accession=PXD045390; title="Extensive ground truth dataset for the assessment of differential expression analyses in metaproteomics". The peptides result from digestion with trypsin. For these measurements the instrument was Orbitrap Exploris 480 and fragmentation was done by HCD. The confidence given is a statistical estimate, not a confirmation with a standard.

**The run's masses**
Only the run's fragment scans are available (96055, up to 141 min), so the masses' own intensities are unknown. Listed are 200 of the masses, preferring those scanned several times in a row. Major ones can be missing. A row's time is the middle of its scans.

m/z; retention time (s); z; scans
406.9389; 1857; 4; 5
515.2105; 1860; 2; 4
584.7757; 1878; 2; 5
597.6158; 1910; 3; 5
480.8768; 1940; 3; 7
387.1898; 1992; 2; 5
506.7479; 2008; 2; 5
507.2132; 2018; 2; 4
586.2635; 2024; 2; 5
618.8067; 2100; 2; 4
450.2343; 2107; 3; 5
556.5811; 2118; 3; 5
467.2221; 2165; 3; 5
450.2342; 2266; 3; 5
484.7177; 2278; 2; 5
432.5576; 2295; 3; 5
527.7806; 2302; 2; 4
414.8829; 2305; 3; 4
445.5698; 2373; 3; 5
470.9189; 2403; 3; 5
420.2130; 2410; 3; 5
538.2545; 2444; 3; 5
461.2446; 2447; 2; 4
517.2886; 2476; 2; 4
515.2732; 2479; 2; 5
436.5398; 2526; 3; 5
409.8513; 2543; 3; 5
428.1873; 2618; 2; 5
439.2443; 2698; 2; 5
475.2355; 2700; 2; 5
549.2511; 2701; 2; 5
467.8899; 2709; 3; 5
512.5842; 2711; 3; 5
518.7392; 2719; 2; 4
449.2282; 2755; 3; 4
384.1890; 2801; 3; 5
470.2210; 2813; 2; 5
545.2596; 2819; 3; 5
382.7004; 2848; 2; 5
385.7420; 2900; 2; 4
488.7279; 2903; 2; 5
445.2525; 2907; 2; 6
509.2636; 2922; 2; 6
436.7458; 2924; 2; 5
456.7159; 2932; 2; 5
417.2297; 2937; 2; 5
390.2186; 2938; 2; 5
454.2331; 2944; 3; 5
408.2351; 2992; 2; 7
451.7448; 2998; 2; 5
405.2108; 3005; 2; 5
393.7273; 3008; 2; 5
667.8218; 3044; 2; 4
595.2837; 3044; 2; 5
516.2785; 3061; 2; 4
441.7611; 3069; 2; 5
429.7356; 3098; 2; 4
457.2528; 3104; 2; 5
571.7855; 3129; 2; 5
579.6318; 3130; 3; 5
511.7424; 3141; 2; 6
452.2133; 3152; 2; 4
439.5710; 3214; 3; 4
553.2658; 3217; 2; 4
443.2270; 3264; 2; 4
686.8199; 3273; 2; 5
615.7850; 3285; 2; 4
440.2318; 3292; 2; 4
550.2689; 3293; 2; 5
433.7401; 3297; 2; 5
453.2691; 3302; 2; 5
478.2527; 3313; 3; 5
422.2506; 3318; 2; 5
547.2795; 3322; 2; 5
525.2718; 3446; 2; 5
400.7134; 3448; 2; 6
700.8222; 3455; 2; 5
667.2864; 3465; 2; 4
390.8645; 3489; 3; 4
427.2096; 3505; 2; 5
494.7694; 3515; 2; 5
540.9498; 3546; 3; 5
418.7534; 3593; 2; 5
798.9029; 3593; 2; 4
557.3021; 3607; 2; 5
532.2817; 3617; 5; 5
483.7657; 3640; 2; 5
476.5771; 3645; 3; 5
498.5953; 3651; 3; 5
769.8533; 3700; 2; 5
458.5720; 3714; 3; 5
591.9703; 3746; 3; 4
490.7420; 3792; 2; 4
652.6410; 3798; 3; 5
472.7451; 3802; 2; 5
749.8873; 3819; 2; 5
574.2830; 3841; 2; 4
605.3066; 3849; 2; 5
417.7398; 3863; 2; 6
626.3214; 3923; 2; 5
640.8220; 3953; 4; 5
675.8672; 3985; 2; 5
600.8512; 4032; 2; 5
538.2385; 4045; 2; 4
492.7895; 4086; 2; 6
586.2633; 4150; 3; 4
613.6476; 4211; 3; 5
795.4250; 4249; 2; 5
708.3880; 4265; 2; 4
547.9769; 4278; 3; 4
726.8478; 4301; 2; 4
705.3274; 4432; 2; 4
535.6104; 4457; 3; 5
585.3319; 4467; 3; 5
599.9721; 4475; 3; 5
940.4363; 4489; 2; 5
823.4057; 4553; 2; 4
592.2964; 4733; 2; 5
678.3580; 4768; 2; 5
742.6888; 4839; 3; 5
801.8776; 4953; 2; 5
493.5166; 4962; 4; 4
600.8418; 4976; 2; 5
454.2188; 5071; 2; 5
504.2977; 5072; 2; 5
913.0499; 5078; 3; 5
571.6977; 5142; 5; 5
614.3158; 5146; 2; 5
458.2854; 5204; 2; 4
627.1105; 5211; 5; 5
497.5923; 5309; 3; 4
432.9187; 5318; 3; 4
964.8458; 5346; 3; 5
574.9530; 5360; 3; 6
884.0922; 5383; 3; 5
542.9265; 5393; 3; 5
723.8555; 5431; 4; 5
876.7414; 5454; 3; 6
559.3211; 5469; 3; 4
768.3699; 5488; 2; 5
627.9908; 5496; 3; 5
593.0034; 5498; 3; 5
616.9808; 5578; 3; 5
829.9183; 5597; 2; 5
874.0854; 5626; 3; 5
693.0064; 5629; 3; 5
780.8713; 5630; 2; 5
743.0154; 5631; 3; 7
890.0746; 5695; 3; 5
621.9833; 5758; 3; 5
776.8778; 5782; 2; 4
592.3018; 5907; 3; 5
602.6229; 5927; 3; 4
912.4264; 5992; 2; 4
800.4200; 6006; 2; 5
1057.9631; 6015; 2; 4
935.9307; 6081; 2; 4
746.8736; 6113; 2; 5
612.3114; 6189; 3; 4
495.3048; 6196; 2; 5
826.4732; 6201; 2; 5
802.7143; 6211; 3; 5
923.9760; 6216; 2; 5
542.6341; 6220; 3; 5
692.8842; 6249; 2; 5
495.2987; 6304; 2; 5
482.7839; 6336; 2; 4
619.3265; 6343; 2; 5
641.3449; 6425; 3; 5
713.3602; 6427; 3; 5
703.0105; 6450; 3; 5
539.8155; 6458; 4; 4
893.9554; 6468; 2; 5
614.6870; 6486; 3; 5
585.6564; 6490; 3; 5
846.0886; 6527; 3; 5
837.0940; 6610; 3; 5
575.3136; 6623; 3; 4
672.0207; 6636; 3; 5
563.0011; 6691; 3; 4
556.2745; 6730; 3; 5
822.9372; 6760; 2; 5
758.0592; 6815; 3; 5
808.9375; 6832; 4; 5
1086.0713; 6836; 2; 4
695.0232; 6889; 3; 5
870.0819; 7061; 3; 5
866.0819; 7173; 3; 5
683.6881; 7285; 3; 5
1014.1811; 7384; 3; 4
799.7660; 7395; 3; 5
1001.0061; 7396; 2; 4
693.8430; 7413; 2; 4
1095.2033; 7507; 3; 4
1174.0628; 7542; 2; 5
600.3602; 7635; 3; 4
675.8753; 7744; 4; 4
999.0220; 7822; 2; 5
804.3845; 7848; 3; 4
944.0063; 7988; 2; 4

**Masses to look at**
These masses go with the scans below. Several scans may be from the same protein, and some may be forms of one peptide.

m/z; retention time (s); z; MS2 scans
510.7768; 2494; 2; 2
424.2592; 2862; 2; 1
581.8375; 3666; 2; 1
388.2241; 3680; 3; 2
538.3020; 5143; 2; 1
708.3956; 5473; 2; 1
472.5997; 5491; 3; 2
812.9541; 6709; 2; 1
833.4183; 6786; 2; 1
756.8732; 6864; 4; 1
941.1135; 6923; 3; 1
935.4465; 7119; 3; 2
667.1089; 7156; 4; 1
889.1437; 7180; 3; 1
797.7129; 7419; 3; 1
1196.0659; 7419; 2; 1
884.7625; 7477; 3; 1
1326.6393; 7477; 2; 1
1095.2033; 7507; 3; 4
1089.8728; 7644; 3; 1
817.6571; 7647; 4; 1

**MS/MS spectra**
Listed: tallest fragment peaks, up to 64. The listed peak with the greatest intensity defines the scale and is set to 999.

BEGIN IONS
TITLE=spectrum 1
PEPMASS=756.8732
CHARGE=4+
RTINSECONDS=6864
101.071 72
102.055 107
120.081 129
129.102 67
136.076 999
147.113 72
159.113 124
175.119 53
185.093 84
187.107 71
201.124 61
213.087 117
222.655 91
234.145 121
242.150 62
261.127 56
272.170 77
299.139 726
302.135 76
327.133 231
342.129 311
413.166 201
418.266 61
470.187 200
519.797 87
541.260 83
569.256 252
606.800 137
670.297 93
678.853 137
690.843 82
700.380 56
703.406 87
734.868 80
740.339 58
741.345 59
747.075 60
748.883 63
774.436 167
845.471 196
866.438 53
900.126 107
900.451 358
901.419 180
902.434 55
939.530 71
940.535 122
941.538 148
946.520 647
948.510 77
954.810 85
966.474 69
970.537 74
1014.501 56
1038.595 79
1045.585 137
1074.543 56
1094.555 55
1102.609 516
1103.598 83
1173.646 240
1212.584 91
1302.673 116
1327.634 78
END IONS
Assignments: 136.076: immonium Y, 299.139: a(2)+, 327.133: b(2)+, 678.853: y(13)++, 900.126: y(25)+++, 102.055: immonium E, 222.655: y(3)++, 242.150: int. LGA, 175.119: y(1)+, 866.438: y(24)+++
Top candidate: YYTEDDVPRDLTSLGAGIAEMPADLRR, weak, 60%

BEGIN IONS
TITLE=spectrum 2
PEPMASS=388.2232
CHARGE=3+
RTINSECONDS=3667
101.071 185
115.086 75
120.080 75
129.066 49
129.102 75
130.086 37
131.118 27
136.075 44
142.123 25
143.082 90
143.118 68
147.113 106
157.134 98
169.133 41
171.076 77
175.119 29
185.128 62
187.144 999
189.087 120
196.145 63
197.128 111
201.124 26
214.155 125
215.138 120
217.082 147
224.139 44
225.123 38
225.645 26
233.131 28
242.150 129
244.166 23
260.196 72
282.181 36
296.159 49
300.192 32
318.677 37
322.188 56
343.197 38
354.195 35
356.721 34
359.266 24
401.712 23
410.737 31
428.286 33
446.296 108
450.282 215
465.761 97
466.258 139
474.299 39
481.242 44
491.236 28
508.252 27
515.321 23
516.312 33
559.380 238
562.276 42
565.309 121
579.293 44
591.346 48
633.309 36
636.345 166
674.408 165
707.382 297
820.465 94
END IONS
Assignments: 187.144: a(2)+, 707.382: y(6)+, 450.282: y(3)+, 101.071: immonium Q, 636.345: y(5)+, 466.258: y(8)-NH3++, 242.150: int. LQ, 214.155: int. LQ-CO, 565.309: y(4)+, 215.138: b(2)+, 197.128: b(2)-H2O+, 147.113: y(1)+, 157.134: int. LA-CO, 465.761: y(8)-H2O++, 820.465: y(7)+, 143.082: int. AA, 129.102: y(1)-H2O+, 115.086: int. AA-CO, 120.080: immonium F, 185.128: int. LA, 343.197: b(3)+, 318.677: y(5)++, 130.086: y(1)-NH3+, 354.195: y(6)++, 410.737: y(7)++, 225.645: y(3)++
Top candidate: TLQLAADFRK, very strong, 99%

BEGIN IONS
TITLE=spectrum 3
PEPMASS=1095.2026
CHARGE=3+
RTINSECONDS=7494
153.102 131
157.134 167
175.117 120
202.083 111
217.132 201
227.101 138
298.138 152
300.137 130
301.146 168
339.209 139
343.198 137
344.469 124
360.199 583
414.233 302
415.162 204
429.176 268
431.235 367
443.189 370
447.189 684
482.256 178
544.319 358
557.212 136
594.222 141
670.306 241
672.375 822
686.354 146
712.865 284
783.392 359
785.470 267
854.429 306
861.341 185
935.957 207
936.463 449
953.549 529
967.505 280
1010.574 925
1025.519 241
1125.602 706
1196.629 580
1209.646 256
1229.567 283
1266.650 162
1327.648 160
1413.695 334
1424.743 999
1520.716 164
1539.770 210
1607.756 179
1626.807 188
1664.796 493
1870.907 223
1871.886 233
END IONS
Assignments: 1424.743: y(14)+, 1010.574: y(10)+, 672.375: y(6)+, 1125.602: y(11)+, 447.189: int. ELGM[Oxidation], 360.199: y(3)+, 1196.629: y(12)+, 953.549: y(9)+, 936.463: y(18)++ iso1, 431.235: y(4)+, 544.319: y(5)+, 1413.695: b(14)+, 854.429: b(9)+, 712.865: y(14)++, 967.505: b(10)+, 785.470: y(7)+, 1209.646: b(12)+, 1870.907: y(18)+, 1539.770: y(15)+, 935.957: y(18)++, 415.162: int. DPMA, 1626.807: y(16)+, 482.256: b(5)+, 157.134: a(2)+, 1266.650: b(13)+, 298.138: int. PEA, 227.101: int. PE, 300.137: int. PMA, 175.117: y(1)+
Top candidate: ALPEAGSDIIELGM[Oxidation]PFSDPMADGPAIQLAGQR, very strong, 99%

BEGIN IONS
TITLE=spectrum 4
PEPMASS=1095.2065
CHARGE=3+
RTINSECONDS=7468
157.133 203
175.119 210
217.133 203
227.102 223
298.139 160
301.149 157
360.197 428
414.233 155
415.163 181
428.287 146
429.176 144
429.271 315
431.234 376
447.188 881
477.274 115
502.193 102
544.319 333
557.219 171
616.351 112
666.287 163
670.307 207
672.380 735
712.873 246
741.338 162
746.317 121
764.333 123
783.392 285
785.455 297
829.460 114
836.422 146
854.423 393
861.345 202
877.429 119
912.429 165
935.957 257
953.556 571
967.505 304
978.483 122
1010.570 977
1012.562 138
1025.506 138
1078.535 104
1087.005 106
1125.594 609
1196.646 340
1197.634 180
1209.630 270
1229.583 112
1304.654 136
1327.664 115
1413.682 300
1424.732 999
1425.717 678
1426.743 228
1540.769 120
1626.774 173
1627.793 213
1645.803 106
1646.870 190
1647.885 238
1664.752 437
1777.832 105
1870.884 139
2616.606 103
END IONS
The same precursor as scan 3 and at about the same time. Shared peaks include scan 3's y(10)+, y(11)+, y(12)+, y(14)+, y(14)++, y(16)+, y(18)+ and y(18)++.
Assignments: 1424.732: y(14)+, 1010.570: y(10)+, 447.188: int. ELGM[Oxidation], 672.380: y(6)+, 1125.594: y(11)+, 953.556: y(9)+, 360.197: y(3)+, 854.423: b(9)+, 431.234: y(4)+, 1196.646: y(12)+, 544.319: y(5)+, 967.505: b(10)+, 1413.682: b(14)+, 785.455: y(7)+, 1209.630: b(12)+, 935.957: y(18)++, 712.873: y(14)++, 227.102: int. PE, 175.119: y(1)+, 157.133: a(2)+, 415.163: int. DPMA, 1626.774: y(16)+, 557.219: int. PEAGSD, 741.338: b(8)+, 298.139: int. PEA, 836.422: b(9)-H2O+, 1870.884: y(18)+, 1327.664: y(13)+, 477.274: y(9)++, 1078.535: b(11)-H2O+
Top candidate: ALPEAGSDIIELGM[Oxidation]PFSDPMADGPAIQLAGQR, very strong, 99%
Another precursor seems to contribute: TGALAIGSSEAC[Carbamidomethyl]MLGGVAAWLR/2 at m/z 1096.06, with 414.233: b(5)+, 616.351: y(5)+, 829.460: y(8)+, 1304.654: y(12)+

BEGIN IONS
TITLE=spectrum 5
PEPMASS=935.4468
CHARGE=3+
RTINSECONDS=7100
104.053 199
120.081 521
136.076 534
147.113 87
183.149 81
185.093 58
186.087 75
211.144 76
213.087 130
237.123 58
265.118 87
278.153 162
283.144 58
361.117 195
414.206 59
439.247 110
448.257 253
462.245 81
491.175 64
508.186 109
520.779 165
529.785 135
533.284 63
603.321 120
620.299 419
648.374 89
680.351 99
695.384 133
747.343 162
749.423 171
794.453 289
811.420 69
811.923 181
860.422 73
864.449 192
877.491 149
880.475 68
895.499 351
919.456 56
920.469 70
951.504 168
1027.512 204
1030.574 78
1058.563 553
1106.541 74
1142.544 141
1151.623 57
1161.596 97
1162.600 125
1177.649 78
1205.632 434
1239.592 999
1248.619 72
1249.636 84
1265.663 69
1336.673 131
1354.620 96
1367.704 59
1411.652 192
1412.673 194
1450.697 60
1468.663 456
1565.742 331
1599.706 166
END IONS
Assignments: 1239.592: y(11)+, 1058.563: b(10)+, 136.076: immonium Y, 120.081: immonium F, 1468.663: y(14)+, 1205.632: b(11)+, 620.299: y(11)++, 895.499: b(9)+, 1565.742: b(15)+, 794.453: b(8)+, 448.257: y(4)+, 1027.512: y(9)+, 104.053: immonium M, 361.117: int. MGGD, 1411.652: y(13)+, 864.449: y(8)+, 749.423: y(7)+, 1599.706: y(15)+, 520.779: b(10)-H2O++, 278.153: y(2)+, 877.491: b(9)-H2O+, 1142.544: y(10)+, 529.785: b(10)++, 695.384: b(7)+, 1336.673: b(12)+, 213.087: int. DP, 603.321: b(11)++, 439.247: b(9)-H2O++, 1354.620: y(12)+, 648.374: y(6)+, 147.113: y(1)+, 265.118: int. TY, 1030.574: a(10)+, 491.175: int. DPDY, 414.206: b(4)+, 185.093: int. DP-CO, 237.123: int. TY-CO
Top candidate: AEGRPALVTYFMGGDPDYDTSLGIMK, very strong, 99%
Another precursor seems to contribute: GQETSTNSIASIFAWTR/2 at m/z 934.96, with 186.087: b(2)+, 462.245: y(3)+, 533.284: y(4)+, 680.351: y(5)+, 951.504: y(8)+, 1151.623: y(10)+, 1265.663: y(11)+

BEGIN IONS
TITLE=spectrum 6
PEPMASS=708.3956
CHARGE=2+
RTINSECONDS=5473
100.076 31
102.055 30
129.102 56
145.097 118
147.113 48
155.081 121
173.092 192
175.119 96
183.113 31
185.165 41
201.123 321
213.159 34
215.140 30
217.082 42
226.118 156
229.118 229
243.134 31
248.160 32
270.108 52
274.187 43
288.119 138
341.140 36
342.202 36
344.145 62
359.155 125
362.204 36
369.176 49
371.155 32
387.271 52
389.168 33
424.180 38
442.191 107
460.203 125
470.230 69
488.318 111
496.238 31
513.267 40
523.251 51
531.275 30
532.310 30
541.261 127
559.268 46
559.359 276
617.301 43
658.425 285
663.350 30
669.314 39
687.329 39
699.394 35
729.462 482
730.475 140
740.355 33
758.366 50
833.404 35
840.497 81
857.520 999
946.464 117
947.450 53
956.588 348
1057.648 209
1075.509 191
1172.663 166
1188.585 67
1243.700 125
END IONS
Assignments: 857.520: y(8)+, 729.462: y(7)+, 956.588: y(9)+, 201.123: int. TV, 658.425: y(6)+, 559.359: y(5)+, 173.092: b(2)+, 1172.663: y(11)+, 226.118: b(3)-H2O+, 288.119: int. TAD, 541.261: b(6)-H2O+, 359.155: b(4)+, 1243.700: y(12)+, 460.203: b(5)+, 155.081: b(2)-H2O+, 145.097: a(2)+, 488.318: y(4)+, 442.191: b(5)-H2O+, 175.119: y(1)+, 840.497: y(8)-NH3+, 270.108: int. TAD-H2O, 387.271: y(3)+, 758.366: b(8)+, 559.268: b(6)+, 274.187: y(2)+, 217.082: int. DT, 185.165: int. LV-CO, 669.314: b(7)-H2O+, 687.329: b(7)+, 699.394: precursor-H2O++, 213.159: int. LV, 389.168: int. TADT, 740.355: b(8)-H2O+, 183.113: int. TV-H2O, 215.140: int. TL, 531.275: a(6)+
Top candidate: ATADTVQAVATLVR, very strong, 99%
Another precursor seems to contribute: VEDLTENEWDKVMAVNTK/3 at m/z 707.68, with 147.113: y(1)+, 229.118: b(2)+, 248.160: y(2)+, 344.145: b(3)+, 362.204: y(3)+, 532.310: y(5)+, 663.350: y(6)+

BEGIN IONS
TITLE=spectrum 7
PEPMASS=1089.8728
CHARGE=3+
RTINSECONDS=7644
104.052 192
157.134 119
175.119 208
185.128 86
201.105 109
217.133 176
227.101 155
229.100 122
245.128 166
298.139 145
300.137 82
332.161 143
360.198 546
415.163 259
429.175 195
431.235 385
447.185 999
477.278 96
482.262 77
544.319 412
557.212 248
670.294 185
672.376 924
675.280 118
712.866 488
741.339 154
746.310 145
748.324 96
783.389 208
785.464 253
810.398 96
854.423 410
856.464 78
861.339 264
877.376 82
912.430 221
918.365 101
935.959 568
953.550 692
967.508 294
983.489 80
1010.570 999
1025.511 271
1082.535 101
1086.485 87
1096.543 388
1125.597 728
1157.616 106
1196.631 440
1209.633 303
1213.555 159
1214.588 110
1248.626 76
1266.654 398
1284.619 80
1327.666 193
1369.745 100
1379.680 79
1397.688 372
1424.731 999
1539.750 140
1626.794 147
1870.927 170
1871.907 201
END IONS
Compared with scan 3, the neutral mass is about 15.99 Da lighter. Shared peaks include scan 3's y(11)+, y(12)+, y(14)+, y(14)++, y(15)+, y(16)+, y(18)+ and y(18)++. Moved by the same mass: that scan's b(14)+ to 1397.688.
Assignments: 1424.731: y(14)+, 447.185: int. PFSD, 1010.570: y(10)+, 672.376: y(6)+, 1125.597: y(11)+, 953.550: y(9)+, 935.959: y(18)++, 360.198: y(3)+, 712.866: y(14)++, 1196.631: y(12)+, 544.319: y(5)+, 854.423: b(9)+, 1266.654: b(13)+, 1096.543: b(11)+, 431.235: y(4)+, 1397.688: b(14)+, 1209.633: b(12)+, 967.508: b(10)+, 415.163: int. DPMA, 785.464: y(7)+, 175.119: y(1)+, 1327.666: y(13)+, 104.052: immonium M, 217.133: int. PF-CO, 1870.927: y(18)+, 245.128: int. PF, 227.101: int. PE, 741.339: b(8)+, 1626.794: y(16)+, 298.139: int. PEA, 332.161: int. PFS, 1539.750: y(15)+, 229.100: int. MP, 157.134: a(2)+, 675.280: int. PFSDPM, 201.105: int. MP-CO, 477.278: y(9)++, 185.128: b(2)+, 300.137: int. PMA, 1379.680: b(14)-H2O+, 482.262: b(5)+
Top candidate: ALPEAGSDIIELGMPFSDPMADGPAIQLAGQR, very strong, 99%

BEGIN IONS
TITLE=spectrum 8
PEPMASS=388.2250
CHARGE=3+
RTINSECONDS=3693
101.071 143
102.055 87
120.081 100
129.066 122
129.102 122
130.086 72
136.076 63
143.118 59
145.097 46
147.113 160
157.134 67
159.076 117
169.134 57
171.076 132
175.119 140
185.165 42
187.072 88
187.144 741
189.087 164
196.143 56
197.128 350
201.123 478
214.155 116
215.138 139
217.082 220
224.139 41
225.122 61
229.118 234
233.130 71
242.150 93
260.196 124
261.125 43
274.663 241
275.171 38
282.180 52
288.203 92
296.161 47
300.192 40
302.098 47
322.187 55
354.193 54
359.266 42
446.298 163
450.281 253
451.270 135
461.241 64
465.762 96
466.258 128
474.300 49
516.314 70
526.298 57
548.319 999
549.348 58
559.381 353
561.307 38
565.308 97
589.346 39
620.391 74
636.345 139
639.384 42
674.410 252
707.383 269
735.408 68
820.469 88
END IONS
The same precursor as scan 2 and at about the same time. The peaks in common include that scan's b(2)+, y(1)+, y(3)+, y(4)+, y(5)+, y(6)+, y(6)++ and y(7)+.
Assignments: 187.144: a(2)+, 197.128: b(2)-H2O+, 707.383: y(6)+, 450.281: y(3)+, 147.113: y(1)+, 101.071: immonium Q, 215.138: b(2)+, 636.345: y(5)+, 129.102: y(1)-H2O+, 120.081: immonium F, 565.308: y(4)+, 465.762: y(8)-H2O++, 820.469: y(7)+, 130.086: y(1)-NH3+, 354.193: y(6)++
Top candidate: TLQLAADFRK, very strong, 99%

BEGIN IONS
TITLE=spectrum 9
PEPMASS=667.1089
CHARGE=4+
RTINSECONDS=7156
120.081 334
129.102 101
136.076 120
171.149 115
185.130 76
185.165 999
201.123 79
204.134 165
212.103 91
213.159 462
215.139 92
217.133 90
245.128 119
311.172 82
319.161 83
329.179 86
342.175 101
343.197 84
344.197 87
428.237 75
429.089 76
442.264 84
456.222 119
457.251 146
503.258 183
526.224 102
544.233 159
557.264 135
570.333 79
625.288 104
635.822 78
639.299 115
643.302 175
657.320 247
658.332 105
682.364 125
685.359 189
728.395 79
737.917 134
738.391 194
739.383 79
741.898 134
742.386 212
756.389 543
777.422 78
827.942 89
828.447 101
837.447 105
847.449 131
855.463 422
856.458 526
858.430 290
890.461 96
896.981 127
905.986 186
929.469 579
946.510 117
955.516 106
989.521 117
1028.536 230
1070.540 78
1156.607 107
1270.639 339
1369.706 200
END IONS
Assignments: 185.165: a(2)+, 929.469: y(9)+, 756.389: b(9)+, 856.458: y(17)++, 213.159: b(2)+, 855.463: b(10)+, 1270.639: y(12)+, 858.430: y(8)+, 657.320: b(8)+, 1028.536: y(10)+, 1369.706: y(13)+, 685.359: y(13)++, 905.986: y(18)++, 204.134: y(2)+, 557.264: y(5)+, 741.898: y(14)++, 847.449: y(17)-H2O++, 896.981: y(18)-H2O++, 456.222: y(4)+, 946.510: y(19)-H2O++, 1156.607: y(11)+, 955.516: y(19)++, 837.447: b(10)-H2O+, 129.102: y(1)-H2O+, 342.175: int. VNQ, 828.447: y(16)++ iso1, 215.139: int. LT, 827.942: y(16)++, 329.179: int. VGTA, 343.197: int. GTAI, 319.161: y(3)+, 201.123: int. SL, 728.395: a(9)+, 777.422: y(15)++, 635.822: y(12)++, 185.130: int. AI
Top candidate: VIGGSADGVVVGTAIVNQVATSLTHDGK, very strong, 99%

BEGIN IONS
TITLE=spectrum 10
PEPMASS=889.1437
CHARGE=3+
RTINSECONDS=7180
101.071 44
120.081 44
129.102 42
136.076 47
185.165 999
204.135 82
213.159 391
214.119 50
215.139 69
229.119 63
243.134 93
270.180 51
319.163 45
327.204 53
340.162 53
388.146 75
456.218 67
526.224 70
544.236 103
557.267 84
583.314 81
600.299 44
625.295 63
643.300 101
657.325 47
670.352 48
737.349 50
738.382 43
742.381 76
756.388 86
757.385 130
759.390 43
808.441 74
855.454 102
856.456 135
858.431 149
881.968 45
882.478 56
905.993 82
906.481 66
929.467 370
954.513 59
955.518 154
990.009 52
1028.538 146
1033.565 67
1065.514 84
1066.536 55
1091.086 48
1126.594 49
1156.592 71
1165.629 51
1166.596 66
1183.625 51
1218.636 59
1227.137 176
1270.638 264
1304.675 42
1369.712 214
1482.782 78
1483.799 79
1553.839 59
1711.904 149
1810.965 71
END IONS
The same neutral mass as scan 9, at another charge and at about the same time. The peaks in common include scan 9's y(9)+, y(10)+, y(11)+, y(12)+, y(13)+, y(17)++, y(18)++ and y(19)++.
Assignments: 185.165: a(2)+, 213.159: b(2)+, 929.467: y(9)+, 1270.638: y(12)+, 1369.712: y(13)+, 1227.137: y(26)++, 955.518: y(19)++, 1711.904: y(17)+, 858.431: y(8)+, 1028.538: y(10)+, 856.456: y(17)++, 757.385: y(7)+, 855.454: b(10)+, 756.388: b(9)+, 557.267: y(5)+, 204.135: y(2)+, 905.993: y(18)++, 1482.782: y(14)+, 1156.592: y(11)+, 1810.965: y(18)+, 215.139: int. LT, 456.218: y(4)+, 1033.565: y(21)++, 954.513: b(11)+, 1218.636: y(26)-NH3++, 1553.839: y(15)+, 327.204: b(4)+, 1183.625: b(14)+, 270.180: b(3)+, 1165.629: b(14)-H2O+, 214.119: int. VN, 1126.594: y(23)++, 670.352: y(6)+, 1091.086: y(22)++, 657.325: b(8)+, 319.163: y(3)+, 600.299: b(7)+, 101.071: immonium Q, 738.382: b(9)-H2O+, 129.102: y(1)-H2O+
Top candidate: VIGGSADGVVVGTAIVNQVATSLTHDGK, very strong, 99%

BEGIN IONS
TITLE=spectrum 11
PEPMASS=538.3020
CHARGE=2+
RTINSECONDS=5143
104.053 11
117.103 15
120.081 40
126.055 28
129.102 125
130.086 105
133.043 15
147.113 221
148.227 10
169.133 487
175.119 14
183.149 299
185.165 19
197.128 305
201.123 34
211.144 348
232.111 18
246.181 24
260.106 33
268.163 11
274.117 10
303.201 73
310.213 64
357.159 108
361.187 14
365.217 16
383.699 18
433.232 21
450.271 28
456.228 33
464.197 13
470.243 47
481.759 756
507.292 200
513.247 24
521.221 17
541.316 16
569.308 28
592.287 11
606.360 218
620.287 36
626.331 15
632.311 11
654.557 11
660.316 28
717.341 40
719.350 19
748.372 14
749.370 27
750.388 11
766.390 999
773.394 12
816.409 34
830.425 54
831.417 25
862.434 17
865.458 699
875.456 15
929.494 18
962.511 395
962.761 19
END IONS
Assignments: 766.390: y(7)+, 481.759: y(9)++, 865.458: y(8)+, 169.133: int. PV-CO, 962.511: y(9)+, 211.144: b(2)+, 197.128: int. PV, 183.149: a(2)+, 147.113: y(1)+, 606.360: y(6)+, 507.292: y(5)+, 129.102: y(1)-H2O+, 357.159: int. PVC[Carbamidomethyl], 130.086: y(1)-NH3+, 303.201: y(3)+, 310.213: b(3)+, 830.425: b(8)+, 470.243: b(4)+, 120.081: immonium F, 456.228: int. PVC[Carbamidomethyl]V, 260.106: int. VC[Carbamidomethyl], 660.316: int. PVC[Carbamidomethyl]VGF, 569.308: b(5)+, 450.271: y(4)+, 749.370: y(7)-NH3+, 513.247: int. PVC[Carbamidomethyl]VG, 246.181: y(2)+, 433.232: y(8)++, 232.111: int. VC[Carbamidomethyl]-CO, 929.494: b(9)+, 383.699: y(7)++, 541.316: a(5)+, 626.331: b(6)+, 133.043: immonium C(cam), 361.187: int. VGFG, 464.197: int. C[Carbamidomethyl]VGF, 773.394: b(7)+
Top candidate: LPVC[Carbamidomethyl]VGFGVK, very strong, 99%

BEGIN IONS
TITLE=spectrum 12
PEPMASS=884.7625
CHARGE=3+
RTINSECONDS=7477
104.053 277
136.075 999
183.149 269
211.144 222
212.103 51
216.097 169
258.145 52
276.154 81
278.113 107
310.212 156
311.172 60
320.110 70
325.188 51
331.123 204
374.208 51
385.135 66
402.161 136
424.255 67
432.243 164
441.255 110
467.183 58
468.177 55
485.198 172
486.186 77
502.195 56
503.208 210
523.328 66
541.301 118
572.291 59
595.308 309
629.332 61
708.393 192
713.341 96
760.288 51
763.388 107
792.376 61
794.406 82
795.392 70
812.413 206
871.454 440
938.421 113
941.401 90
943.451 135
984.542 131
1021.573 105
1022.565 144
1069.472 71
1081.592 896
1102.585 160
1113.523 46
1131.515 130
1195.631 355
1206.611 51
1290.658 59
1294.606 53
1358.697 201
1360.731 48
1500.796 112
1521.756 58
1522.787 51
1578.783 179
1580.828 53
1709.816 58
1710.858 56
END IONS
Assignments: 136.075: immonium Y, 1081.592: y(9)+, 871.454: y(7)+, 1195.631: y(10)+, 595.308: y(5)+, 104.053: immonium M, 183.149: int. PI-CO, 211.144: int. PI, 503.208: b(5)+, 812.413: b(8)+, 331.123: b(3)+, 1358.697: y(11)+, 708.393: y(6)+, 1578.783: y(13)+, 485.198: b(5)-H2O+, 216.097: b(2)+, 432.243: y(4)+, 310.212: int. PIV, 402.161: b(4)+, 943.451: b(9)+, 984.542: y(8)+, 1131.515: b(11)+, 541.301: y(9)++, 441.255: int. PIVM, 278.113: int. YN, 713.341: b(7)+, 794.406: b(8)-H2O+, 276.154: y(2)+, 486.186: b(5)-NH3+, 795.392: b(8)-NH3+, 320.110: int. MMG, 385.135: b(4)-NH3+, 572.291: int. PIVMM, 1709.816: y(14)+, 1521.756: y(12)+, 258.145: y(2)-H2O+, 374.208: int. PIY, 212.103: int. NP, 325.188: int. NPI
Top candidate: TNDATPIVMMGYYNPIYIYGVEK, very strong, 99%

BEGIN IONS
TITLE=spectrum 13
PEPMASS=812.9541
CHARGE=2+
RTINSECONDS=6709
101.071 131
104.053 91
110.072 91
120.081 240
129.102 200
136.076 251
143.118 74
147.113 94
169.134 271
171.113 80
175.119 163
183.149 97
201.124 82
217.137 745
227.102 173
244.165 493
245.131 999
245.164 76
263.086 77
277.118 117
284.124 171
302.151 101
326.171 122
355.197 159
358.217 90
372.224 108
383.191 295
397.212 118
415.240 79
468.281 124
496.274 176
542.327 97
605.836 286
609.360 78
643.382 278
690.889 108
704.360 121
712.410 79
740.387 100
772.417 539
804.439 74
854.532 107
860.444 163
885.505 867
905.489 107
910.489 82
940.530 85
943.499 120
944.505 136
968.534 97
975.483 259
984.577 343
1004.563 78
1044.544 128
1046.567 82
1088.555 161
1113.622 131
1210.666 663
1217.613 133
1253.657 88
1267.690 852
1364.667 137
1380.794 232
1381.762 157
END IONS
Assignments: 245.131: b(2)+, 885.505: y(8)+, 1267.690: y(12)+, 217.137: a(2)+, 1210.666: y(11)+, 772.417: y(7)+, 244.165: y(2)+, 984.577: y(9)+, 383.191: int. GPEV, 605.836: y(11)++, 643.382: y(6)+, 1380.794: y(13)+, 129.102: y(1)-H2O+, 227.102: int. PE, 284.124: int. GPE, 355.197: y(3)-NH3+, 1381.762: b(13)+, 101.071: immonium Q, 1113.622: y(10)+, 326.171: int. PEV, 372.224: y(3)+, 690.889: y(13)++, 302.151: int. MLG, 740.387: b(7)+, 542.327: y(5)+, 147.113: y(1)+, 104.053: immonium M, 358.217: b(3)+, 171.113: int. LG, 415.240: b(4)+, 712.410: a(7)+, 804.439: precursor-NH3++, 143.118: int. LG-CO
Top candidate: LMLGPEVIETAVQPK, very strong, 99%

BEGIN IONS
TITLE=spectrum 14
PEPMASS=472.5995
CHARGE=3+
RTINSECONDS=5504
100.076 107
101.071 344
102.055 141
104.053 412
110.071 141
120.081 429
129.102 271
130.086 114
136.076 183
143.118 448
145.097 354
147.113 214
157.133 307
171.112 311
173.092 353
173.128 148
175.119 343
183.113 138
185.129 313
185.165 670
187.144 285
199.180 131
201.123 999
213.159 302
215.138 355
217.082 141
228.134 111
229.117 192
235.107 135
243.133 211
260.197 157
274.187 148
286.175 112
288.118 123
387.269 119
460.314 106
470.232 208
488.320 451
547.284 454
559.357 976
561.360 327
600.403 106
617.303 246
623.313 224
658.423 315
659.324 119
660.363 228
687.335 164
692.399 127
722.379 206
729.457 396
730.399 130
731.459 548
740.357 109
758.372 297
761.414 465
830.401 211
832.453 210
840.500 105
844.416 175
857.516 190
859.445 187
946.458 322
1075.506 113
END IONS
The same neutral mass as scan 6, in a different charge state. Recurring here: that scan's y(1)+, y(2)+, y(3)+, y(4)+, y(5)+, y(6)+, y(7)+ and y(8)+.
Assignments: 559.357: y(5)+, 488.320: y(4)+, 729.457: y(7)+, 145.097: a(2)+, 173.092: b(2)+, 101.071: immonium Q, 175.119: y(1)+, 658.423: y(6)+, 758.372: b(8)+, 857.516: y(8)+, 687.335: b(7)+, 274.187: y(2)+, 288.118: int. TAD, 387.269: y(3)+, 286.175: int. ATL, 740.357: b(8)-H2O+, 840.500: y(8)-NH3+
Top candidate: ATADTVQAVATLVR, very strong, 99%

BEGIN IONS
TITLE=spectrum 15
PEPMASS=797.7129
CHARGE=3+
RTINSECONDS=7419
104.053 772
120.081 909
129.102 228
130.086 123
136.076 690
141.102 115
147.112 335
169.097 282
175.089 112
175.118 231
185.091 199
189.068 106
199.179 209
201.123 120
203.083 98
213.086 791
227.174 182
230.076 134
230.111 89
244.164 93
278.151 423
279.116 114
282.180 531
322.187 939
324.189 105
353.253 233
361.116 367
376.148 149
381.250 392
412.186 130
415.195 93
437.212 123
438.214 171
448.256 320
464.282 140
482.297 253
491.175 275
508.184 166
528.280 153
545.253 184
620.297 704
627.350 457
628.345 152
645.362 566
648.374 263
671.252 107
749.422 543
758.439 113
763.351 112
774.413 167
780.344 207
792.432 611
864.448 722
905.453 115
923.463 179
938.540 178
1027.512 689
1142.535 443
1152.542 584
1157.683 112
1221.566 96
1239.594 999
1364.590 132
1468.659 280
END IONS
Relative to scan 5, the neutral mass is about 413.20 Da lighter. The peaks in common include that scan's y(6)+, y(7)+, y(8)+, y(9)+, y(10)+, y(11)+, y(11)++ and y(14)+. Shifted by that mass: scan 5's b(7)+ to 282.180 (b(3)+ here), b(8)+ to 381.250 (b(4)+ here), b(9)+ to 482.297 (b(5)+ here), b(10)+ to 645.362 (b(6)+ here), b(11)+ to 792.432 (b(7)+ here).
Assignments: 1239.594: y(11)+, 120.081: immonium F, 213.086: int. DP, 104.053: immonium M, 864.448: y(8)+, 620.297: y(11)++, 136.076: immonium Y, 1027.512: y(9)+, 792.432: b(7)+, 1152.542: b(11)+, 645.362: b(6)+, 749.422: y(7)+, 282.180: b(3)+, 627.350: b(6)-H2O+, 1142.535: y(10)+, 278.151: y(2)+, 381.250: b(4)+, 361.116: int. MGGD, 147.112: y(1)+, 448.256: y(4)+, 169.097: b(2)+, 1468.659: y(14)+, 491.175: int. DPDY, 648.374: y(6)+, 482.297: b(5)+, 353.253: a(4)+, 129.102: y(1)-H2O+, 185.091: int. DP-CO, 923.463: b(8)+, 774.413: b(7)-H2O+, 376.148: int. PDY, 464.282: b(5)-H2O+, 230.076: int. GGD, 412.186: int. TYF, 130.086: y(1)-NH3+, 201.123: int. VT, 905.453: b(8)-H2O+, 141.102: a(2)+, 279.116: int. FM, 189.068: int. MG, 1221.566: y(11)-H2O+
Top candidate: PALVTYFMGGDPDYDTSLGIMK, very strong, 99%

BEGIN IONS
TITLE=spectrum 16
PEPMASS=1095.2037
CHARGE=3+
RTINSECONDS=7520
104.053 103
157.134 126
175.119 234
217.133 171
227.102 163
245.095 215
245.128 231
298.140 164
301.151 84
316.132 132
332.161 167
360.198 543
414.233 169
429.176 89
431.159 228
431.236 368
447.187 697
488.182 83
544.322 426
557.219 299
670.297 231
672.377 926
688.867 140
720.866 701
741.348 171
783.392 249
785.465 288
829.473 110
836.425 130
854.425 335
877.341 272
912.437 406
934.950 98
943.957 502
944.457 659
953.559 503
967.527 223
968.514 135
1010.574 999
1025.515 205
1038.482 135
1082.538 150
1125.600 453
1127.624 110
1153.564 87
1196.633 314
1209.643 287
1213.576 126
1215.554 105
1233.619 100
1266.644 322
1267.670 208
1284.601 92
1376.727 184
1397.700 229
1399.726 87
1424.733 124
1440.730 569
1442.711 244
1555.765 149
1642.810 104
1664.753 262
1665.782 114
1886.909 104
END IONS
Same precursor as scan 3 and at about the same time. A modification may sit on another residue here, which would move the fragments between the two sites. Recurring here: scan 3's y(4)+, y(5)+, y(6)+, y(7)+, y(9)+, y(10)+, y(11)+ and y(12)+.
Assignments: 1010.574: y(10)+, 672.377: y(6)+, 720.866: y(14)++, 447.187: int. PFSD, 944.457: y(18)++ iso1, 1440.730: y(14)+, 360.198: y(3)+, 953.559: y(9)+, 943.957: y(18)++, 1125.600: y(11)+, 544.322: y(5)+, 431.236: y(4)+, 854.425: b(9)+, 1266.644: b(13)+, 1196.633: y(12)+, 557.219: int. PEAGSD, 785.465: y(7)+, 1209.643: b(12)+, 175.119: y(1)+, 245.128: int. PF, 1397.700: b(14)+, 431.159: int. DPM[Oxidation]A, 245.095: int. PM[Oxidation], 1376.727: y(14)-CH4SO+, 217.133: int. PF-CO, 741.348: b(8)+, 332.161: int. PFS, 298.140: int. PEA, 227.102: int. PE, 1555.765: y(15)+, 688.867: y(14)-CH4SO++, 316.132: int. PM[Oxidation]A, 836.425: b(9)-H2O+, 157.134: a(2)+, 1886.909: y(18)+, 1642.810: y(16)+, 104.053: immonium M, 934.950: y(18)-H2O++, 488.182: int. PM[Oxidation]ADG
Top candidate: ALPEAGSDIIELGMPFSDPM[Oxidation]ADGPAIQLAGQR, very strong, 99%

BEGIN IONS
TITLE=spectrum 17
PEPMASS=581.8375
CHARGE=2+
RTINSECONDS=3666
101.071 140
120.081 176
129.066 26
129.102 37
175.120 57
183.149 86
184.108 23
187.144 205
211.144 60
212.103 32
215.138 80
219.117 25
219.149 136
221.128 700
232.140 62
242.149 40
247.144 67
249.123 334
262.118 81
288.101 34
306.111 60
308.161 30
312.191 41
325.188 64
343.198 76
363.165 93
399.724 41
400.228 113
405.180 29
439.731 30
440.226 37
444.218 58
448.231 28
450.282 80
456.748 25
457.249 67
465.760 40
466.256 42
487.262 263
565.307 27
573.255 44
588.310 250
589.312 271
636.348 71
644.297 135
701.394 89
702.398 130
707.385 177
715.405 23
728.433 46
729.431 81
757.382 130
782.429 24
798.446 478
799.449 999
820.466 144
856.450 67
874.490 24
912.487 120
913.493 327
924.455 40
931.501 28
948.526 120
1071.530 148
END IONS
The same neutral mass as scan 8, at another charge and at about the same time. Shared peaks include scan 8's b(2)+, y(3)+, y(4)+, y(5)+, y(6)+ and y(7)+.
Assignments: 187.144: a(2)+, 707.385: y(6)+, 120.081: immonium F, 820.466: y(7)+, 101.071: immonium Q, 948.526: y(8)+, 450.282: y(3)+, 215.138: b(2)+, 343.198: b(3)+, 636.348: y(5)+, 325.188: b(3)-H2O+, 466.256: y(8)-NH3++, 465.760: y(8)-H2O++, 129.102: y(1)-H2O+, 931.501: y(8)-NH3+, 565.307: y(4)+
Top candidate: TLQLAADFRK, strong, 90%
Another precursor seems to contribute: TFNPITPSQR/2 at m/z 580.81, with 175.120: y(1)+, 249.123: b(2)+, 363.165: b(3)+, 487.262: y(4)+, 588.310: y(5)+, 701.394: y(6)+, 798.446: y(7)+, 912.487: y(8)+

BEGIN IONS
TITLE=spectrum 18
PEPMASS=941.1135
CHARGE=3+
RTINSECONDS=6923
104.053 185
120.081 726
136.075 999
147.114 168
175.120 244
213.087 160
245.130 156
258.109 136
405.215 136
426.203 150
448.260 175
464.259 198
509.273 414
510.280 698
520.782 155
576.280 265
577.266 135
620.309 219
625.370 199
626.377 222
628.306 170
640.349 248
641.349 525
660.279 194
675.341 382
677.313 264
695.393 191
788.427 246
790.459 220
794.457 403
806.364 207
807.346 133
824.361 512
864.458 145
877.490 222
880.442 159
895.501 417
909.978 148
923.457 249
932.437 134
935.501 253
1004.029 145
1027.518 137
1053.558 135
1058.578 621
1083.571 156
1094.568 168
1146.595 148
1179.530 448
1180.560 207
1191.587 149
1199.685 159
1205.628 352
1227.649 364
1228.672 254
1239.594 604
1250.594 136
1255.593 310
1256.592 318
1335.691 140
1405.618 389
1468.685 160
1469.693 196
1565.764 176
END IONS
Assignments: 136.075: immonium Y, 120.081: immonium F, 1058.578: b(10)+, 1239.594: y(11)+, 895.501: b(9)+, 794.457: b(8)+, 1205.628: b(11)+, 877.490: b(9)-H2O+, 620.309: y(11)++, 1469.693: y(14)+ iso1, 695.393: b(7)+, 104.053: immonium M, 448.260: y(4)+, 147.114: y(1)+, 1468.685: y(14)+, 520.782: b(10)-H2O++, 864.458: y(8)+, 1027.518: y(9)+, 258.109: b(3)+
Top candidate: AEGRPALVTYFM[Oxidation]GGDPDYDTSLGIMK at M+1, strong, 85%

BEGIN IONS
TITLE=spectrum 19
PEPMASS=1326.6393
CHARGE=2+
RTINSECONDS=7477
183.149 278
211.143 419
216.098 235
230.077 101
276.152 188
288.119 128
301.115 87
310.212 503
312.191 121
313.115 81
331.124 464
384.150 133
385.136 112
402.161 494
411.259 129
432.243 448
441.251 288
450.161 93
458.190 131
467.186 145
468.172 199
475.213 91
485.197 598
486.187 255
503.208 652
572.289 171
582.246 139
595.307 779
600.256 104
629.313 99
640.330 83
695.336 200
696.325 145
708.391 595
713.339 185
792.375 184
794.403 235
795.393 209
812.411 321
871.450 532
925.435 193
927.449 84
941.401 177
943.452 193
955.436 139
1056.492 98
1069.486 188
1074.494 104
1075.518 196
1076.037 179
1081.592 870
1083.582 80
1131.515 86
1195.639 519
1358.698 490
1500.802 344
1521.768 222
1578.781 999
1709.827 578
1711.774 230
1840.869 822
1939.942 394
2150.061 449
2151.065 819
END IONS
Same neutral mass as scan 12, in a different charge state and at about the same time. Recurring here: that scan's y(6)+, y(7)+, y(9)+, y(10)+, y(11)+, y(12)+, y(13)+ and y(14)+.
Assignments: 1578.781: y(13)+, 1081.592: y(9)+, 1840.869: y(15)+, 2151.065: y(18)+ iso1, 595.307: y(5)+, 503.208: b(5)+, 485.197: b(5)-H2O+, 708.391: y(6)+, 1709.827: y(14)+, 871.450: y(7)+, 1195.639: y(10)+, 310.212: int. PIV, 402.161: b(4)+, 1358.698: y(11)+, 331.124: b(3)+, 2150.061: y(18)+, 432.243: y(4)+, 211.143: int. PI, 1939.942: y(16)+, 812.411: b(8)+, 441.251: int. PIVM, 183.149: int. PI-CO, 486.187: b(5)-NH3+, 216.098: b(2)+, 794.403: b(8)-H2O+, 1521.768: y(12)+, 795.393: b(8)-NH3+, 695.336: b(7)-H2O+, 925.435: b(9)-H2O+, 943.452: b(9)+, 276.152: y(2)+, 713.339: b(7)+, 572.289: int. PIVMM, 696.325: b(7)-NH3+, 582.246: b(6)-H2O+, 384.150: b(4)-H2O+, 411.259: int. TPIV, 288.119: int. DAT, 312.191: int. TPI, 385.136: b(4)-NH3+, 1074.494: b(10)+, 600.256: b(6)+, 230.077: int. ND, 629.313: int. PIVMMG, 1056.492: b(10)-H2O+, 475.213: a(5)+, 301.115: int. NDA, 1131.515: b(11)+, 313.115: b(3)-H2O+
Top candidate: TNDATPIVMMGYYNPIYIYGVEK, very strong, 99%

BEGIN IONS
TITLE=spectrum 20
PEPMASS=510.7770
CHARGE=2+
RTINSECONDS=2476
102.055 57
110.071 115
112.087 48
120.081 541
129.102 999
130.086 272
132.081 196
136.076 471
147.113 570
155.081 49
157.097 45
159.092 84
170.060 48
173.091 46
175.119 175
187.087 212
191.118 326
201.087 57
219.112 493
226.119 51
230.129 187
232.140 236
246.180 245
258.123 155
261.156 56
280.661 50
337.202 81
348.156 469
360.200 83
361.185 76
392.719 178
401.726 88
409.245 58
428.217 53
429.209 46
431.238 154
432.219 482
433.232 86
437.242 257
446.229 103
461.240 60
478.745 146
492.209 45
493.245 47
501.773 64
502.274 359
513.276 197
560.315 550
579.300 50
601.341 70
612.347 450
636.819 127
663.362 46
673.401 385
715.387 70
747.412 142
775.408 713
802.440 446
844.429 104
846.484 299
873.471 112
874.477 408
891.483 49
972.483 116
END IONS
Assignments: 560.315: y(5)+, 120.081: immonium F, 219.112: b(2)+, 432.219: y(4)+, 348.156: b(3)+, 802.440: y(7)+, 673.401: y(6)+, 191.118: a(2)+, 437.242: y(8)++, 232.140: y(2)+, 392.719: y(7)-H2O++, 175.119: y(1)+, 873.471: y(8)+, 401.726: y(7)++, 337.202: y(6)++, 361.185: y(3)+, 501.773: precursor-H2O++, 461.240: b(4)+, 201.087: int. AE, 102.055: immonium E, 280.661: y(5)++, 112.087: immonium R-NH3, 173.091: int. AE-CO
Top candidate: FAELKAEGR, very strong, 99%

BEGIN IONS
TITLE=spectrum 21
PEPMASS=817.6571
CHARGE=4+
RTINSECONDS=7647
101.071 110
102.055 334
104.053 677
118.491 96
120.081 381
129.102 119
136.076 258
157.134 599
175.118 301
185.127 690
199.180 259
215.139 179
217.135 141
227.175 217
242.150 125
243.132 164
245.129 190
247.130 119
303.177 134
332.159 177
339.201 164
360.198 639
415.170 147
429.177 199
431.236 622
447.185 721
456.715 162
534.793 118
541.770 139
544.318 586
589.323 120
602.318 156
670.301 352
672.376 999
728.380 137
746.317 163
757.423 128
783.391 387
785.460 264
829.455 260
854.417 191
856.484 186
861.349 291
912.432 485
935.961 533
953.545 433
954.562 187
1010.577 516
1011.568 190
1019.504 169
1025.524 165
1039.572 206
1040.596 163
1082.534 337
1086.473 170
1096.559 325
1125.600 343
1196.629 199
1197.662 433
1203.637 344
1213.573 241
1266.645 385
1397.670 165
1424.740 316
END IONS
Same neutral mass as scan 7, in a different charge state and at about the same time. Recurring here: that scan's y(6)+, y(7)+, y(9)+, y(10)+, y(11)+, y(12)+, y(14)+ and y(18)++.
Assignments: 672.376: y(6)+, 447.185: int. PFSD, 185.127: b(2)+, 104.053: immonium M, 360.198: y(3)+, 431.236: y(4)+, 157.134: a(2)+, 544.318: y(5)+, 935.961: y(18)++, 1010.577: y(10)+, 953.545: y(9)+, 1266.645: b(13)+, 120.081: immonium F, 1125.600: y(11)+, 102.055: immonium E, 1096.559: b(11)+, 1424.740: y(14)+, 175.118: y(1)+, 785.460: y(7)+, 199.180: int. II-CO, 227.175: int. II, 1196.629: y(12)+, 854.417: b(9)+, 245.129: int. PF, 856.484: y(8)+, 215.139: int. IE-CO, 332.159: int. PFS, 1397.670: b(14)+, 339.201: int. GPAI, 243.132: int. IE, 217.135: int. PF-CO, 303.177: y(2)+, 242.150: int. IQ, 101.071: immonium Q
Top candidate: ALPEAGSDIIELGMPFSDPMADGPAIQLAGQR, very strong, 99%

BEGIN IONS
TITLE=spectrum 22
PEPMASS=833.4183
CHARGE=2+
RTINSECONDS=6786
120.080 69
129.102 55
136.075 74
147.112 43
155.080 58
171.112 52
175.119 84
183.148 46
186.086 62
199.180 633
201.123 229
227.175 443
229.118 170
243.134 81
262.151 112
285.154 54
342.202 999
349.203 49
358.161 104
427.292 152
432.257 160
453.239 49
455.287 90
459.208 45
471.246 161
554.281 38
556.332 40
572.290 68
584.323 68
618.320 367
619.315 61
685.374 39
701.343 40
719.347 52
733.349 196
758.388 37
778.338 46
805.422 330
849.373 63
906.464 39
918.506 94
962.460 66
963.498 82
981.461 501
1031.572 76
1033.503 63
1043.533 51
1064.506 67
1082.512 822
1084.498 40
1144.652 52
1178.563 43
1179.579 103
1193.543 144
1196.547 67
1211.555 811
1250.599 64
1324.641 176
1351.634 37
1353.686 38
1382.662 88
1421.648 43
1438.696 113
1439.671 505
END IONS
Assignments: 342.202: b(3)+, 1082.512: y(10)+, 1211.555: y(11)+, 199.180: a(2)+, 1439.671: y(13)+, 981.461: y(9)+, 227.175: b(2)+, 618.320: y(6)+, 201.123: int. IS, 733.349: y(7)+, 1324.641: y(12)+, 229.118: int. LD, 471.246: int. LDIE, 432.257: y(4)+, 427.292: a(4)+, 1193.543: y(11)-H2O+, 262.151: y(2)+, 358.161: int. DIE, 455.287: b(4)+, 175.119: y(1)+, 243.134: int. IE, 120.080: immonium F, 584.323: b(5)+, 1064.506: y(10)-H2O+, 171.112: int. GI, 459.208: int. DIET, 1421.648: y(13)-H2O+, 556.332: a(5)+, 685.374: b(6)+
Top candidate: LLDIETFTDGEGISR, very strong, 99%

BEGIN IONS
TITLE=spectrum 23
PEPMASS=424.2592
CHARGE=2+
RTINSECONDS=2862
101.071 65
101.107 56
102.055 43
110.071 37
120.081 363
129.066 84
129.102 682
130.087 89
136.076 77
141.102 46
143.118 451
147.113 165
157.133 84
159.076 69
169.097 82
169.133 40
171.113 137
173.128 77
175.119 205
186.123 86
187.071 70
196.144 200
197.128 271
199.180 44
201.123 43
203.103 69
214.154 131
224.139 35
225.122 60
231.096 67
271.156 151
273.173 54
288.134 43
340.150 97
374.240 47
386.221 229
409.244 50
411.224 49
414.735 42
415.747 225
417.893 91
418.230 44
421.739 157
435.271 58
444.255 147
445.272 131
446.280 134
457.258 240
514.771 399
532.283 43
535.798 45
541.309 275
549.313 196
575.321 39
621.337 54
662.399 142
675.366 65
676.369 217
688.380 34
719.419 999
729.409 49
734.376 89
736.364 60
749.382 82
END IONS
Assignments: 719.419: y(6)+, 120.081: immonium F, 415.747: precursor-NH3++, 175.119: y(1)+, 549.313: y(4)+, 662.399: y(5)+, 186.123: b(2)+, 169.097: b(2)-NH3+, 435.271: y(3)+, 101.107: a(1)+, 532.283: y(4)-NH3+
Top candidate: KGINFIR, very strong, 99%

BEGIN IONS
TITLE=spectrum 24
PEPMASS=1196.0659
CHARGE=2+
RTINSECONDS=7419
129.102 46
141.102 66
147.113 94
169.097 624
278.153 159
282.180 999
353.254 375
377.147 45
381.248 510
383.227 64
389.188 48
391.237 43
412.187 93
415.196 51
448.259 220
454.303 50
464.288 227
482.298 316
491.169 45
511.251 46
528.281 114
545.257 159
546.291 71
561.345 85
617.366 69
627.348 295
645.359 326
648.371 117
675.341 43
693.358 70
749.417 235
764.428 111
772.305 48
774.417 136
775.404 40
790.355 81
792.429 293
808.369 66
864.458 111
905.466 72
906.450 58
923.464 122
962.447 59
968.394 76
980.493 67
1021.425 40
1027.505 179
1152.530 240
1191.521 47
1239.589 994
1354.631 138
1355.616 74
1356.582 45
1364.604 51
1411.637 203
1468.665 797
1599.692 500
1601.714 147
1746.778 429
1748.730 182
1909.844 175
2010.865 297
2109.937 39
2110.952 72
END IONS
Same neutral mass as scan 15, at another charge and at about the same time. Shared peaks include that scan's y(2)+, y(4)+, y(6)+, y(7)+, y(8)+, y(9)+, y(11)+ and y(14)+.
Assignments: 282.180: b(3)+, 1239.589: y(11)+, 1468.665: y(14)+, 169.097: b(2)+, 381.248: b(4)+, 1599.692: y(15)+, 1746.778: y(16)+, 353.254: a(4)+, 645.359: b(6)+, 482.298: b(5)+, 2010.865: y(18)+, 627.348: b(6)-H2O+, 792.429: b(7)+, 1152.530: b(11)+, 749.417: y(7)+, 464.288: b(5)-H2O+, 448.259: y(4)+, 1411.637: y(13)+, 1027.505: y(9)+, 1909.844: y(17)+, 278.153: y(2)+, 1354.631: y(12)+, 774.417: b(7)-H2O+, 923.464: b(8)+, 648.371: y(6)+, 864.458: y(8)+, 764.428: a(7)+, 147.113: y(1)+, 412.187: int. TYF, 561.345: y(5)+, 2110.952: y(19)+ iso1, 905.466: b(8)-H2O+, 617.366: a(6)+, 980.493: b(9)+, 141.102: a(2)+, 1364.604: b(13)+, 454.303: a(5)+, 129.102: y(1)-H2O+, 511.251: int. VTYF, 391.237: y(3)+, 2109.937: y(19)+
Top candidate: PALVTYFMGGDPDYDTSLGIMK, very strong, 99%

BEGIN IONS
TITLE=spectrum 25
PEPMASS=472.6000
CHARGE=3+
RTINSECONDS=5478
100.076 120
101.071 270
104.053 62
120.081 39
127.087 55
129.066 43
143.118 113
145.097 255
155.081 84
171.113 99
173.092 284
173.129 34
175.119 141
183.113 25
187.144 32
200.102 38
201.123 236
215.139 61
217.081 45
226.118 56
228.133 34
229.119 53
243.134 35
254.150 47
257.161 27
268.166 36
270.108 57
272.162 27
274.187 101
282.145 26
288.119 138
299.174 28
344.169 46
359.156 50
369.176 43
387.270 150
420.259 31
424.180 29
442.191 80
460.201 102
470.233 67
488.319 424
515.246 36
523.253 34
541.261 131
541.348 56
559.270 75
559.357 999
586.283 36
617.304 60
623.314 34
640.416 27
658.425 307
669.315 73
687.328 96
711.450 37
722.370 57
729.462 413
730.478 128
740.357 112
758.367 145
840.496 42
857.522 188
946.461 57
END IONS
Same precursor as scan 14 and at about the same time. The peaks in common include scan 14's y(1)+, y(2)+, y(3)+, y(4)+, y(5)+, y(6)+, y(7)+ and y(8)+.
Assignments: 559.357: y(5)+, 488.319: y(4)+, 729.462: y(7)+, 658.425: y(6)+, 173.092: b(2)+, 101.071: immonium Q, 145.097: a(2)+, 201.123: int. TV, 857.522: y(8)+, 387.270: y(3)+, 758.367: b(8)+, 175.119: y(1)+, 288.119: int. TAD, 541.261: b(6)-H2O+, 143.118: int. AV-CO, 740.357: b(8)-H2O+, 460.201: b(5)+, 274.187: y(2)+, 171.113: int. AV, 687.328: b(7)+, 155.081: b(2)-H2O+, 442.191: b(5)-H2O+, 559.270: b(6)+, 669.315: b(7)-H2O+, 215.139: int. TL, 270.108: int. TAD-H2O, 541.348: y(5)-H2O+, 226.118: b(3)-H2O+, 359.156: b(4)+, 254.150: int. VAT-H2O, 217.081: int. DT, 840.496: y(8)-NH3+, 200.102: int. QA, 711.450: y(7)-H2O+, 228.133: int. VQ, 173.129: int. TV-CO, 187.144: int. TL-CO, 420.259: y(8)-H2O++, 299.174: int. VQA, 257.161: y(2)-NH3+, 272.162: int. VAT, 640.416: y(6)-H2O+, 183.113: int. TV-H2O
Top candidate: ATADTVQAVATLVR, very strong, 99%

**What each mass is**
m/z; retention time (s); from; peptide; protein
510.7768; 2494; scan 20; FAELKAEGR; trpA
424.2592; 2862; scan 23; KGINFIR; trpA
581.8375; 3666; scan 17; TLQLAADFRK; trpA
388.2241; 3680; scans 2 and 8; TLQLAADFRK; trpA
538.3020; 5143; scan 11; LPVC[Carbamidomethyl]VGFGVK; trpA
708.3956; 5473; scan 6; ATADTVQAVATLVR; trpA
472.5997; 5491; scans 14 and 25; ATADTVQAVATLVR; trpA
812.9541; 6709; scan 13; LMLGPEVIETAVQPK; DUF1489 family protein (Q1MG92)
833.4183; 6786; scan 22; LLDIETFTDGEGISR; DUF1489 family protein (Q1MG92)
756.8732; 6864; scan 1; YYTEDDVPRDLTSLGAGIAEMPADLRR (uncertain); DUF1489 family protein (Q1MG92), if the peptide is right
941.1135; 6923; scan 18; AEGRPALVTYFM[Oxidation]GGDPDYDTSLGIMK at M+1; trpA
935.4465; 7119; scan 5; AEGRPALVTYFMGGDPDYDTSLGIMK; trpA
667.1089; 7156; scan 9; VIGGSADGVVVGTAIVNQVATSLTHDGK; trpA
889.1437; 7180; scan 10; VIGGSADGVVVGTAIVNQVATSLTHDGK; trpA
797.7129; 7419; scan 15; PALVTYFMGGDPDYDTSLGIMK; trpA
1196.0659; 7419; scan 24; PALVTYFMGGDPDYDTSLGIMK; trpA
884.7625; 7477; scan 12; TNDATPIVMMGYYNPIYIYGVEK; trpA
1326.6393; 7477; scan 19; TNDATPIVMMGYYNPIYIYGVEK; trpA
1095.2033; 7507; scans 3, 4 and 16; ALPEAGSDIIELGM[Oxidation]PFSDPMADGPAIQLAGQR; trpA
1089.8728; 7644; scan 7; ALPEAGSDIIELGMPFSDPMADGPAIQLAGQR; trpA
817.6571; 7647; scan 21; ALPEAGSDIIELGMPFSDPMADGPAIQLAGQR; trpA

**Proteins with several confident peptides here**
- Scans 2, 3, 4, 5, 6, 7, 8, 9, 10, 11, 12, 14, 15, 16, 17, 18, 19, 20, 21, 23, 24 and 25: 10 peptides of Tryptophan synthase alpha chain (trpA, Q1MND5, Rhizobium johnstonii). These scans cover residues 9-71, 82-114, 147-153, 207-216 and 223-264 of its 279 residues.
- Scans 13 and 22: 2 peptides of DUF1489 family protein (RL2543, Q1MG92, Rhizobium johnstonii). These scans cover residues 72-86 and 89-103 of its 145 residues. Scan 1 may belong here too.